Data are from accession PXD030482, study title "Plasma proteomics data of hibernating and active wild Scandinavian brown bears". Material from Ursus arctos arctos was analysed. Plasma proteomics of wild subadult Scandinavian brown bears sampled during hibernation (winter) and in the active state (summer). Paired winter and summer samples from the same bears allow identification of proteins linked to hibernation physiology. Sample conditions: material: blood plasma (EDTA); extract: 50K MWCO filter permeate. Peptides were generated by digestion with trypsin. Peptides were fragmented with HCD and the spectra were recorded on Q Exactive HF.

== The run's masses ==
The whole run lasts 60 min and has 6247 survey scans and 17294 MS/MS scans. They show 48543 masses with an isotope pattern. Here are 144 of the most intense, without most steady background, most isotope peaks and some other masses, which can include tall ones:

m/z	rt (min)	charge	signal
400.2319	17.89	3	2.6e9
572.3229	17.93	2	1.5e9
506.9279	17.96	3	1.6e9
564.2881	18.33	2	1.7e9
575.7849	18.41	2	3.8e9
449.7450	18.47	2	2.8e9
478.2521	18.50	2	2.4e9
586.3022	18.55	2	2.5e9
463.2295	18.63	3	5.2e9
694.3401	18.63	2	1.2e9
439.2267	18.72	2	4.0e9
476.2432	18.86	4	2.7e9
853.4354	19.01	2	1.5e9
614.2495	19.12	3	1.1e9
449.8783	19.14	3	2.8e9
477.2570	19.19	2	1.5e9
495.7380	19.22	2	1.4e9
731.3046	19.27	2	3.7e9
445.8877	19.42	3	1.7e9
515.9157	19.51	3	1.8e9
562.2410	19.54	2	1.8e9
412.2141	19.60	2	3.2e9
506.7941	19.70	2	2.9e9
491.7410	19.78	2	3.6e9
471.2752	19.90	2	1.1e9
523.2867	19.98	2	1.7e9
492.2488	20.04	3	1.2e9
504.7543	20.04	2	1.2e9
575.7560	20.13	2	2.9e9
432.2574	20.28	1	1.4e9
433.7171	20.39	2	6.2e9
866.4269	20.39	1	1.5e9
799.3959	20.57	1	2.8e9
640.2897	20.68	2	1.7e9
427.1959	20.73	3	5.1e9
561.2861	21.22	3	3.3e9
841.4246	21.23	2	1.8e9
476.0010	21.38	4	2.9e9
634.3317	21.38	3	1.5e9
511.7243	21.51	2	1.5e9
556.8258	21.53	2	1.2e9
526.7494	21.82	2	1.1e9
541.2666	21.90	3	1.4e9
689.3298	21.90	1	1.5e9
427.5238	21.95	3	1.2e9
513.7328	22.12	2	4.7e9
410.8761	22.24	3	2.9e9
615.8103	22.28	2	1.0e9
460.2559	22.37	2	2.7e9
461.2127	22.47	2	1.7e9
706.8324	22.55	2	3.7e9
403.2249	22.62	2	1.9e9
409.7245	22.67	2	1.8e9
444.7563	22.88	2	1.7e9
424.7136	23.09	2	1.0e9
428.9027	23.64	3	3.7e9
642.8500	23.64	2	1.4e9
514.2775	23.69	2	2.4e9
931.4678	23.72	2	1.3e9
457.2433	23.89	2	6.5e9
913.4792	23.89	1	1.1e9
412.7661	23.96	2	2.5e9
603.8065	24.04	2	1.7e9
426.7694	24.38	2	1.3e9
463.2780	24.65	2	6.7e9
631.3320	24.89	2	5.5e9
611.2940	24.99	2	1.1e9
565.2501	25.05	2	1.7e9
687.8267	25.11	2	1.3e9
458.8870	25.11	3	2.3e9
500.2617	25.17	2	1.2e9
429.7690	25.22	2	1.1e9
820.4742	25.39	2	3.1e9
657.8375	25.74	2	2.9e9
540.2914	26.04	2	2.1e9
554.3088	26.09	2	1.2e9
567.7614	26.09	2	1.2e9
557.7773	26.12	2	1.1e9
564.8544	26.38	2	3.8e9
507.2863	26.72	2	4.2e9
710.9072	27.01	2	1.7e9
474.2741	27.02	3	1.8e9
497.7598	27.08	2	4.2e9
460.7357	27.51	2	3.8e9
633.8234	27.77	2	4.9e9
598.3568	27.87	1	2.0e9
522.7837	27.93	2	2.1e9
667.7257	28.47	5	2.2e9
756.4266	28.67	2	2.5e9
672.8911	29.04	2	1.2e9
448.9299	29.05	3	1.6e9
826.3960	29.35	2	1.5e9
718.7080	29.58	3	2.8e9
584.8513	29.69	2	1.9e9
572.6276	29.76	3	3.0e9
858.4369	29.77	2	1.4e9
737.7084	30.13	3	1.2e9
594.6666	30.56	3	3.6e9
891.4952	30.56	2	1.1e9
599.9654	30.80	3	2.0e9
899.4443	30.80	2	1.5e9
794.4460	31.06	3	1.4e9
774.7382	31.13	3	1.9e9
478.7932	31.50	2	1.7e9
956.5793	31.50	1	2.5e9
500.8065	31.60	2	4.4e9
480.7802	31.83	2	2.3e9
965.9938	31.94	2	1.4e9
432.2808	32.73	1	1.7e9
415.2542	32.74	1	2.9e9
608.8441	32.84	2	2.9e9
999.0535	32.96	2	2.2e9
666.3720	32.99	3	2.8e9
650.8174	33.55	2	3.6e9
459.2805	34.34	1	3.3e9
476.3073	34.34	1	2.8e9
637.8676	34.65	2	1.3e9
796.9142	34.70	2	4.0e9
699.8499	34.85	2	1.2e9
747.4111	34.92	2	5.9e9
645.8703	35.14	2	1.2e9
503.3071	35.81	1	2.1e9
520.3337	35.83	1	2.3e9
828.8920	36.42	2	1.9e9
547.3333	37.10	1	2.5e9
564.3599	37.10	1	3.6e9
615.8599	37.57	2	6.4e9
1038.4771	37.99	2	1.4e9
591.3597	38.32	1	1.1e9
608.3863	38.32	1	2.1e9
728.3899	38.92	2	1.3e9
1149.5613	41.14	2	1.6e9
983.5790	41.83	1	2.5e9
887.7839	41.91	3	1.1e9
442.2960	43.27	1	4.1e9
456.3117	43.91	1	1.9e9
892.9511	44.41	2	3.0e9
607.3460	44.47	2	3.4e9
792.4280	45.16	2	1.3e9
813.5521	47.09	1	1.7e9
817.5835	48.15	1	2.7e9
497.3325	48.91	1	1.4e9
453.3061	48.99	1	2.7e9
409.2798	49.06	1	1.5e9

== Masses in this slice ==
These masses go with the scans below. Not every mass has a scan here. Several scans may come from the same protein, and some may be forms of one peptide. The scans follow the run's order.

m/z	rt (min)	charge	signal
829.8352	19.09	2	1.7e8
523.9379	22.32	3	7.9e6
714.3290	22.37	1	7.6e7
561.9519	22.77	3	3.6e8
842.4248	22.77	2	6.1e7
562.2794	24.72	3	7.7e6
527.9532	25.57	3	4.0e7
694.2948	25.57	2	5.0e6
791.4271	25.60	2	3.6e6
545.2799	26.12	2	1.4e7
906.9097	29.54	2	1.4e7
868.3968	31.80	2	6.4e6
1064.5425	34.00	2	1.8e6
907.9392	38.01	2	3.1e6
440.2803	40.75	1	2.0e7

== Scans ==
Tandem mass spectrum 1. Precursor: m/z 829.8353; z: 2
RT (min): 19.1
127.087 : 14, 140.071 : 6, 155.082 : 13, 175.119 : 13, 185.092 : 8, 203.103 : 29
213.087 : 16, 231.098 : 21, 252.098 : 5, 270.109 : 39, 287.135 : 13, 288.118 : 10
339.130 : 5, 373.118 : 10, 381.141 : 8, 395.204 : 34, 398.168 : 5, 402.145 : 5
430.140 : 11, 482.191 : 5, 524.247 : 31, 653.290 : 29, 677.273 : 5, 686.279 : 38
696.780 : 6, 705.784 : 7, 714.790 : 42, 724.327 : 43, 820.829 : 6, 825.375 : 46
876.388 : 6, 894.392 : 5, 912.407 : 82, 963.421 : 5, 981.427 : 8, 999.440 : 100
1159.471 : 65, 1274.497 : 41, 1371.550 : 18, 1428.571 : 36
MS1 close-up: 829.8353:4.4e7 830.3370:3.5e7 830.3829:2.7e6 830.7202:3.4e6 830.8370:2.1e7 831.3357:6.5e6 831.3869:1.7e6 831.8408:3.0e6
Putative peptide: TEGPDC[+57.0215]SSTAEEGYR (confidence 0.99)
Fragment annotation: 127.087 = GP-CO internal, 155.082 = GP internal, 175.119 = y1, 203.103 = a2, 213.087 = b2-H2O, 231.098 = b2, 270.109 = b3-H2O, 288.118 = b3, 373.118 = PDC[+57.0215] internal, 395.204 = y3, 430.140 = GPDC[+57.0215] internal, 482.191 = b5-H2O, 524.247 = y4, 653.290 = y5, 677.273 = y12-H2O^2+, 686.279 = y12^2+, 705.784 = y13-H2O^2+, 714.790 = y13^2+, 724.327 = y6, 820.829 = precursor-H2O^2+, 825.375 = y7, 894.392 = y8-H2O, 912.407 = y8, 981.427 = y9-H2O, 999.440 = y9, 1159.471 = y10, 1274.497 = y11, 1371.550 = y12, 1428.571 = y13

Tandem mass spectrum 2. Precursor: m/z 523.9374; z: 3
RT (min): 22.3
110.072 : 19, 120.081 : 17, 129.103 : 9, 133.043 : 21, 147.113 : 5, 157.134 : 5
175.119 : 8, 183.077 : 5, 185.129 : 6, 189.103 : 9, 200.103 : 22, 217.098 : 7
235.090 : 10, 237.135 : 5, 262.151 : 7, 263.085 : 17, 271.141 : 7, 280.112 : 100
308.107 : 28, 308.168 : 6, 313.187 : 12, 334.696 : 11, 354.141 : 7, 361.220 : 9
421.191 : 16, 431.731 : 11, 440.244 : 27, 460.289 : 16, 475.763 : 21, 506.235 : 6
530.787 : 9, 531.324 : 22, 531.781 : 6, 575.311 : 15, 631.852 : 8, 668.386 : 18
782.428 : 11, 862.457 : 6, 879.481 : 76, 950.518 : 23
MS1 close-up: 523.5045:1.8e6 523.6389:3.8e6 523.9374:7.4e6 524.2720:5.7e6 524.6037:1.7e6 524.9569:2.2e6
Putative peptide: C[+57.0215]FLAQAPNHAVVSR (confidence 0.99)
Fragment annotation: 110.072 = H immonium, 120.081 = F immonium, 133.043 = a1, 157.134 = LA-CO internal, 175.119 = y1, 185.129 = LA internal, 200.103 = AQ internal, 262.151 = y2, 271.141 = AQA internal, 280.112 = a2, 308.107 = b2, 313.187 = LAQ internal, 334.696 = y6^2+, 361.220 = y3, 421.191 = b3, 431.731 = y8-NH3^2+, 440.244 = y8^2+, 460.289 = y4, 475.763 = y9^2+, 530.787 = y10-H2O^2+, 531.324 = y5, 575.311 = y11^2+, 631.852 = y12^2+, 668.386 = y6, 782.428 = y7, 862.457 = y8-NH3, 879.481 = y8, 950.518 = y9

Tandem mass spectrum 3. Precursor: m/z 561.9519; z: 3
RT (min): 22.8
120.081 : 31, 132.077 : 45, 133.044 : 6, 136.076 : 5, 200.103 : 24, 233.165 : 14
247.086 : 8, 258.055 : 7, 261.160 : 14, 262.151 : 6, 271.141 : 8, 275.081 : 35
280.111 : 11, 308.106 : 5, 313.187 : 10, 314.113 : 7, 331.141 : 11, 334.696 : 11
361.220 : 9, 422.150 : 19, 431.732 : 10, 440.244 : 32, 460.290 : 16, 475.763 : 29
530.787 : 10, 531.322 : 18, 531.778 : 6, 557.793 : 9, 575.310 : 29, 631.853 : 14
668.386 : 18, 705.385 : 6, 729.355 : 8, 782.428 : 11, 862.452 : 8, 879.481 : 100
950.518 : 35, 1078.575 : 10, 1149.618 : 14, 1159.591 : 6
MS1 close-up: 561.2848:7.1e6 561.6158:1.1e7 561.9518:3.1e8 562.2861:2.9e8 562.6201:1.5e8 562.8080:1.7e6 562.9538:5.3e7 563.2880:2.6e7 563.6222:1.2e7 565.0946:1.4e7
Relative to scan 2, the neutral mass is about 114.04 Da heavier. Recurring here: scan 2's y6^2+, y7, y8, y8^2+, y9, y9^2+, y11^2+ and y12^2+. Shifted by that mass: that scan's b2 to 422.150 (b3 here).
Putative peptide: NC[+57.0215]FLAQAPNHAVVSR (confidence 0.99)
Fragment annotation: 120.081 = F immonium, 133.044 = C(cam) immonium, 200.103 = AQ internal, 233.165 = FL-CO internal, 247.086 = a2, 258.055 = b2-NH3, 261.160 = FL internal, 262.151 = y2, 271.141 = AQA internal, 275.081 = b2, 280.111 = C[+57.0215]F-CO internal, 308.106 = C[+57.0215]F internal, 313.187 = LAQ internal, 334.696 = y6^2+, 361.220 = y3, 422.150 = b3, 431.732 = y8-NH3^2+, 440.244 = y8^2+, 460.290 = y4, 475.763 = y9^2+, 530.787 = y10-H2O^2+, 531.322 = y5, 575.310 = y11^2+, 631.853 = y12^2+, 668.386 = y6, 705.385 = y13^2+, 782.428 = y7, 862.452 = y8-NH3, 879.481 = y8, 950.518 = y9, 1078.575 = y10, 1149.618 = y11

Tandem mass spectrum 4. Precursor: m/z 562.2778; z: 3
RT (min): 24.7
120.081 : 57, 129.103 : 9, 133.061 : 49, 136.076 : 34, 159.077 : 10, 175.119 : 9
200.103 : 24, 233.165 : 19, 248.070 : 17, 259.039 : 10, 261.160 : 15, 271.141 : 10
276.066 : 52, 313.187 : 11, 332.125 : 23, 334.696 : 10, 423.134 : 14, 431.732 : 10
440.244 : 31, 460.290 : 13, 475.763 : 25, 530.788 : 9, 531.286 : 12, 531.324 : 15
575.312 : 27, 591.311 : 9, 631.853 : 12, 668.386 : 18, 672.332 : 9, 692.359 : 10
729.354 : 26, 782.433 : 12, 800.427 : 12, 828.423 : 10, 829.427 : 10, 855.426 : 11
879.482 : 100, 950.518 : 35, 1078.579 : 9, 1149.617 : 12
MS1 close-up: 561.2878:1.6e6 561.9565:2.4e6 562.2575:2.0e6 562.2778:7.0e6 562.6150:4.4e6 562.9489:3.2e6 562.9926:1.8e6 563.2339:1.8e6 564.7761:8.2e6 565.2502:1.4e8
Compared with scan 3, the neutral mass is about 0.98 Da heavier. The peaks in common include scan 3's y8, y8^2+, y9, y9^2+, y10, y11, y11^2+ and y12^2+. Moved by the same mass: that scan's b2 to 276.066, b3 to 423.134.
Putative peptide: N[+0.9840]C[+57.0215]FLAQAPNHAVVSR (confidence 0.99)
Fragment annotation: 120.081 = F immonium, 175.119 = y1, 200.103 = AQ internal, 233.165 = FL-CO internal, 248.070 = a2, 259.039 = b2-NH3, 261.160 = FL internal, 271.141 = AQA internal, 276.066 = b2, 313.187 = LAQ internal, 334.696 = y6^2+, 423.134 = b3, 431.732 = y8-NH3^2+, 440.244 = y8^2+, 460.290 = y4, 475.763 = y9^2+, 530.788 = y10-H2O^2+, 531.324 = y5, 575.312 = y11^2+, 631.853 = y12^2+, 668.386 = y6, 782.433 = y7, 879.482 = y8, 950.518 = y9, 1078.579 = y10, 1149.617 = y11

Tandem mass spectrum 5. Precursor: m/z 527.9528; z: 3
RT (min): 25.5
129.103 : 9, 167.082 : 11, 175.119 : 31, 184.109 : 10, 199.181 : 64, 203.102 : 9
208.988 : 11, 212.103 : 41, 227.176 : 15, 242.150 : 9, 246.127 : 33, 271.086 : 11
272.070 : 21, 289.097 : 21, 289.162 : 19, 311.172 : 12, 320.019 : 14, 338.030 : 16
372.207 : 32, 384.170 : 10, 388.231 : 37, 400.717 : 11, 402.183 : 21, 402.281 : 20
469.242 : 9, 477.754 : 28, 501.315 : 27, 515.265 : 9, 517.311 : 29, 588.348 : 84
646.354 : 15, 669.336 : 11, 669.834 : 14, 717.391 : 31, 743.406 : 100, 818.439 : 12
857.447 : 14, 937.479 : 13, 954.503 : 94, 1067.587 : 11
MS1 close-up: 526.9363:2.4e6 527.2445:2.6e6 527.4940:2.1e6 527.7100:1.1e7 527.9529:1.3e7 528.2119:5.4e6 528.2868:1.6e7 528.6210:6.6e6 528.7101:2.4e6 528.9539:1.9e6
Putative peptide: LLQC[+57.0215]LPNPEDVKR (confidence 0.99)
Fragment annotation: 175.119 = y1, 184.109 = PN-CO internal, 199.181 = a2, 212.103 = PN internal, 227.176 = b2, 242.150 = LQ internal, 289.097 = QC[+57.0215] internal, 372.207 = y6^2+, 402.183 = LQC[+57.0215] internal, 402.281 = y3, 469.242 = y8-NH3^2+, 477.754 = y8^2+, 515.265 = b4, 517.311 = y4, 646.354 = y5, 669.336 = y11-H2O^2+, 669.834 = y11-NH3^2+, 743.406 = y6, 857.447 = y7, 937.479 = y8-NH3, 954.503 = y8, 1067.587 = y9

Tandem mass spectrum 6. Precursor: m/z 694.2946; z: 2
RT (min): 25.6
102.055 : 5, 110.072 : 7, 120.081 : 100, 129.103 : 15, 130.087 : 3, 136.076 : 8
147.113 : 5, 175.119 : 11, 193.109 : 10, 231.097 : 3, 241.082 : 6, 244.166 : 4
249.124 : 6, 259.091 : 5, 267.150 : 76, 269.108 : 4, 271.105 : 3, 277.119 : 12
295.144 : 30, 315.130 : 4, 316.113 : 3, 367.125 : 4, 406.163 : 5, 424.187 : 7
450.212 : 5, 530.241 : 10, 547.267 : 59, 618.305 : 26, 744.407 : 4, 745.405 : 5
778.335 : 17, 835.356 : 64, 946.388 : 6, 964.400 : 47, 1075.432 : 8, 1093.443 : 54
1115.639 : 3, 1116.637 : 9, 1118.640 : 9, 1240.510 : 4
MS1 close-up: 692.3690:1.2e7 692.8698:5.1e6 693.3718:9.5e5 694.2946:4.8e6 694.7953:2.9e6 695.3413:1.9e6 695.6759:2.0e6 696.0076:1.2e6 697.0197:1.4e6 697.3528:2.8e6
Putative peptide: FFEEGC[+57.0215]APGSMR (confidence 0.99)
Fragment annotation: 102.055 = E immonium, 120.081 = F immonium, 175.119 = y1, 231.097 = EE-CO internal, 241.082 = EE-H2O internal, 249.124 = FE-CO internal, 259.091 = EE internal, 267.150 = a2, 277.119 = FE internal, 295.144 = b2, 316.113 = EEG internal, 406.163 = FEE internal, 424.187 = b3, 450.212 = y4, 530.241 = y5-NH3, 547.267 = y5, 618.305 = y6, 778.335 = y7, 835.356 = y8, 946.388 = y9-H2O, 964.400 = y9, 1075.432 = y10-H2O, 1093.443 = y10, 1240.510 = y11

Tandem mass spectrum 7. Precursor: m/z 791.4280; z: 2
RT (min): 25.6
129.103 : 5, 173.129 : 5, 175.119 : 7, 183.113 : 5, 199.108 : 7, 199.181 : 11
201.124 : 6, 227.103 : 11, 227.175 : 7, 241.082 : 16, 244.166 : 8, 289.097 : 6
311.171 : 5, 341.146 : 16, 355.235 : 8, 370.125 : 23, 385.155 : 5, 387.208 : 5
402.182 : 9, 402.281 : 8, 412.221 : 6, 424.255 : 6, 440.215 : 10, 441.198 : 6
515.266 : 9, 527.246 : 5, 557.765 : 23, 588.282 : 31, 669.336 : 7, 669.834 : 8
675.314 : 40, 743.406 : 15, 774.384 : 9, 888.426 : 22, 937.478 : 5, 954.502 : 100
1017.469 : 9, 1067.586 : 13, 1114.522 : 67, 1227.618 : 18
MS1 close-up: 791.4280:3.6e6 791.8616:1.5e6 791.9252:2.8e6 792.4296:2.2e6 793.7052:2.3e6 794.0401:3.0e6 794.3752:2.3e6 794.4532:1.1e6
Same neutral mass as scan 5, in a different charge state and at about the same time. Recurring here: that scan's b2, b4, y1, y3, y6, y8 and y9.
Putative peptide: LLQC[+57.0215]LPNPEDVKR (confidence 0.99)
Fragment annotation: 175.119 = y1, 199.181 = a2, 227.175 = b2, 341.146 = NPE internal, 355.235 = b3, 402.182 = LQC[+57.0215] internal, 402.281 = y3, 441.198 = PEDV internal, 515.266 = b4, 669.336 = y11-H2O^2+, 669.834 = y11-NH3^2+, 743.406 = y6, 937.478 = y8-NH3, 954.502 = y8, 1067.586 = y9, 1227.618 = y10

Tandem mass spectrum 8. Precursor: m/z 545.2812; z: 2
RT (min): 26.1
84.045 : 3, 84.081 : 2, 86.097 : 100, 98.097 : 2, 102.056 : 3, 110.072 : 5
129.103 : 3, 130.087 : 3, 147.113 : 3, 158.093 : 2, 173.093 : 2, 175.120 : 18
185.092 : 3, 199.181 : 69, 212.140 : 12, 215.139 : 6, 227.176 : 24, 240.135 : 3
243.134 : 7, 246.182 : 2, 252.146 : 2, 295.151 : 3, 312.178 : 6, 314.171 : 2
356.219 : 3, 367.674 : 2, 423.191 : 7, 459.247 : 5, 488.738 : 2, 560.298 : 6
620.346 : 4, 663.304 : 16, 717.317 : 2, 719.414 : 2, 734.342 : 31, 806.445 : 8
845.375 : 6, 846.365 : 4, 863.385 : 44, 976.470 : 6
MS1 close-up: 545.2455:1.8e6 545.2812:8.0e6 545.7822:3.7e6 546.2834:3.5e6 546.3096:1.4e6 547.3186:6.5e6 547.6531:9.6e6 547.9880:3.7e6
Putative peptide: LLEACTFHR (confidence 0.99)
Fragment annotation: 84.045 = E-H2O immonium, 86.097 = L/I immonium, 102.056 = E immonium, 110.072 = H immonium, 158.093 = y1-NH3, 175.120 = y1, 199.181 = a2, 215.139 = LE-CO internal, 227.176 = b2, 243.134 = LE internal, 295.151 = y2-NH3, 312.178 = y2, 314.171 = LEA internal, 356.219 = b3, 367.674 = y6^2+, 423.191 = y7-H2O^2+, 459.247 = y3, 488.738 = y8^2+, 560.298 = y4, 663.304 = y5, 717.317 = y6-NH3, 734.342 = y6, 845.375 = y7-H2O, 846.365 = y7-NH3, 863.385 = y7, 976.470 = y8

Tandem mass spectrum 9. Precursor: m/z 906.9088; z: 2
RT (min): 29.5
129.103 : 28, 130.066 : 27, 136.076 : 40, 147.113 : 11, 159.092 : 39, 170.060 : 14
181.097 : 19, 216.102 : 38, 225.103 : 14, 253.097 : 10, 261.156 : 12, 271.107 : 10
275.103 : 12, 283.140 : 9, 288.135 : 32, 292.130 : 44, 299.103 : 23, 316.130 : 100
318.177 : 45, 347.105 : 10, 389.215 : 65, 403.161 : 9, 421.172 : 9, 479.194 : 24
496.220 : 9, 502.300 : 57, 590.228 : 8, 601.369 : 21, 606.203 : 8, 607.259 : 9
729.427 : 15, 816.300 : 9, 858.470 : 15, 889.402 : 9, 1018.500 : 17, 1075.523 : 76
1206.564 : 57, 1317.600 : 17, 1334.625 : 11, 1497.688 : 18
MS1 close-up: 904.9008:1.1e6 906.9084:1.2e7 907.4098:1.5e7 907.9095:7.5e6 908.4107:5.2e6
Putative peptide: WEYQMGC[+57.0215]EQVLAGNK (confidence 0.99)
Fragment annotation: 129.103 = y1-H2O, 136.076 = Y immonium, 147.113 = y1, 159.092 = W immonium, 261.156 = y2, 288.135 = a2, 292.130 = YQ internal, 316.130 = b2, 318.177 = y3, 347.105 = GC[+57.0215]E internal, 389.215 = y4, 403.161 = EYQ-H2O internal, 421.172 = EYQ internal, 479.194 = b3, 502.300 = y5, 590.228 = b4-NH3, 601.369 = y6, 607.259 = b4, 729.427 = y7, 858.470 = y8, 1018.500 = y9, 1075.523 = y10, 1206.564 = y11, 1317.600 = y12-NH3, 1334.625 = y12, 1497.688 = y13

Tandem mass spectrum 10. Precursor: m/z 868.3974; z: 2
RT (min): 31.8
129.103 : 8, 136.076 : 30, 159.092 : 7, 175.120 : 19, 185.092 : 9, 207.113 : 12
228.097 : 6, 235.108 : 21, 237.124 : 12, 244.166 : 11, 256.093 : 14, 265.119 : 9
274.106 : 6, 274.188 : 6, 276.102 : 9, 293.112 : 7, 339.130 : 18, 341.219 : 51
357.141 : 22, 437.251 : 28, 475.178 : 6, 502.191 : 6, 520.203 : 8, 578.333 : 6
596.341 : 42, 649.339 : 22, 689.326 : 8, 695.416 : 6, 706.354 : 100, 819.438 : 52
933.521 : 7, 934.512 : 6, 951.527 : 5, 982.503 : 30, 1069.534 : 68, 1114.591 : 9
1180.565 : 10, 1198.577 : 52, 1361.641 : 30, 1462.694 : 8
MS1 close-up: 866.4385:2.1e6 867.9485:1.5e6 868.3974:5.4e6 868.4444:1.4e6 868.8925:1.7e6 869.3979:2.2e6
Putative peptide: DGTTYESYLGPDYVR (confidence 0.99)
Fragment annotation: 136.076 = Y immonium, 175.120 = y1, 237.124 = TY-CO internal, 256.093 = b3-H2O, 265.119 = TY internal, 274.106 = b3, 274.188 = y2, 293.112 = YE internal, 357.141 = b4-H2O, 437.251 = y3, 520.203 = b5-H2O, 649.339 = y5, 689.326 = y6-NH3, 706.354 = y6, 819.438 = y7, 982.503 = y8, 1069.534 = y9, 1180.565 = y10-H2O, 1198.577 = y10, 1361.641 = y11, 1462.694 = y12

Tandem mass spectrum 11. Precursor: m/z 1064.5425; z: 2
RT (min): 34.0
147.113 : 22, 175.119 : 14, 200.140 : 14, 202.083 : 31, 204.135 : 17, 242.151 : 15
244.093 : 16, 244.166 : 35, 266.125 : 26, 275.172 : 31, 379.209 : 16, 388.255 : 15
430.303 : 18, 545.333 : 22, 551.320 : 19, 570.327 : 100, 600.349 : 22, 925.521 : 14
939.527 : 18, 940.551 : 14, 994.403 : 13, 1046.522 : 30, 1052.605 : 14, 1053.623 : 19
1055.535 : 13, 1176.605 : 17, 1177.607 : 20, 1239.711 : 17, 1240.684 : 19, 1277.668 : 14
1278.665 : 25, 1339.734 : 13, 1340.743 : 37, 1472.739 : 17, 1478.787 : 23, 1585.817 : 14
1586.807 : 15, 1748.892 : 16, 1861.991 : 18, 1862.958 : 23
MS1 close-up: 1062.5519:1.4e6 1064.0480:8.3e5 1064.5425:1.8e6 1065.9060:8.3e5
Putative peptide: IAKGEADAMSLDGGFIYIAGK isolated at M+1 (confidence 0.90)
Fragment annotation: 147.113 = y1, 204.135 = y2, 242.151 = IAG internal, 275.172 = y3, 388.255 = y4, 551.320 = y5, 570.327 = b6, 925.521 = y9, 1055.535 = precursor-NH3^2+

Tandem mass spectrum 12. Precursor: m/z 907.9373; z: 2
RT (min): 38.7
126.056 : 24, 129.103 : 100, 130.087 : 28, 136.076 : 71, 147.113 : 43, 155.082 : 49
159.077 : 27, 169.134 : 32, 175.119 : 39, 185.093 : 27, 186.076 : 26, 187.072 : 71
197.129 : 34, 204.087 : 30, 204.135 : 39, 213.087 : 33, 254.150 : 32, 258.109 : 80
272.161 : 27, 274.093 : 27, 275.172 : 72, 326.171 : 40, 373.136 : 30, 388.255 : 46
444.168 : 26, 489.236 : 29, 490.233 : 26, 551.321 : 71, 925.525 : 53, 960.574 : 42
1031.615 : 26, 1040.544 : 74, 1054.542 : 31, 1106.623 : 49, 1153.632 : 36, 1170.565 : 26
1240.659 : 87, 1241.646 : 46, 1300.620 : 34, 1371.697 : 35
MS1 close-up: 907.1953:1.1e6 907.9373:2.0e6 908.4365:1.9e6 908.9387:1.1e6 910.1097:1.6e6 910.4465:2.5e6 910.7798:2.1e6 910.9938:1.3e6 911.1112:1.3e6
Putative peptide: GEADAMSLDGGFIYIAGK (confidence 0.99)
Fragment annotation: 129.103 = y1-H2O, 130.087 = y1-NH3, 136.076 = Y immonium, 147.113 = y1, 159.077 = a2, 187.072 = b2, 204.135 = y2, 258.109 = b3, 275.172 = y3, 373.136 = b4, 388.255 = y4, 551.321 = y5, 1040.544 = y10, 1153.632 = y11, 1240.659 = y12, 1371.697 = y13

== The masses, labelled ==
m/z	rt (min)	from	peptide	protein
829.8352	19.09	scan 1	TEGPDC[+57.0215]SSTAEEGYR	Serotransferrin (A0A452RUE7)
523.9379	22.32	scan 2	C[+57.0215]FLAQAPNHAVVSR	Serotransferrin (A0A452RUE7)
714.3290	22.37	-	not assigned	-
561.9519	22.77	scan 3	NC[+57.0215]FLAQAPNHAVVSR	Serotransferrin (A0A452RUE7)
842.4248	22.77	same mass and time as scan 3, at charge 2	NC[+57.0215]FLAQAPNHAVVSR	Serotransferrin (A0A452RUE7)
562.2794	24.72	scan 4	N[+0.9840]C[+57.0215]FLAQAPNHAVVSR	Serotransferrin (A0A452RUE7)
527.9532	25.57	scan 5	LLQC[+57.0215]LPNPEDVKR	Sushi domain-containing protein (A0A452RCD0)
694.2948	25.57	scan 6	FFEEGC[+57.0215]APGSMR	Serotransferrin (A0A452RUE7)
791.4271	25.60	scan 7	LLQC[+57.0215]LPNPEDVKR	Sushi domain-containing protein (A0A452RCD0)
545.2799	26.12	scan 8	LLEACTFHR	Serotransferrin (A0A452RUE7)
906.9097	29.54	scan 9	WEYQMGC[+57.0215]EQVLAGNK	Sushi domain-containing protein (A0A452RCD0)
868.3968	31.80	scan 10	DGTTYESYLGPDYVR	Serotransferrin (A0A452RUE7)
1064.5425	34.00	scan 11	IAKGEADAMSLDGGFIYIAGK isolated at M+1	Serotransferrin (A0A452RUE7)
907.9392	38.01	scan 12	GEADAMSLDGGFIYIAGK	Serotransferrin (A0A452RUE7)
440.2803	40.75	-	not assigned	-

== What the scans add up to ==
- Scans 1, 2, 3, 4, 6, 8, 10, 11 and 12: 8 peptides of Serotransferrin (TF, A0A452RUE7, Ursus americanus). These scans cover residues 406-426, 439-453, 506-517, 606-620, 673-687 and 700-708 of its 709 residues.
- Scans 5, 7 and 9: 2 peptides of Sushi domain-containing protein (LOC123785869, A0A452RCD0, Ursus americanus). These scans cover residues 151-178 of its 197 residues.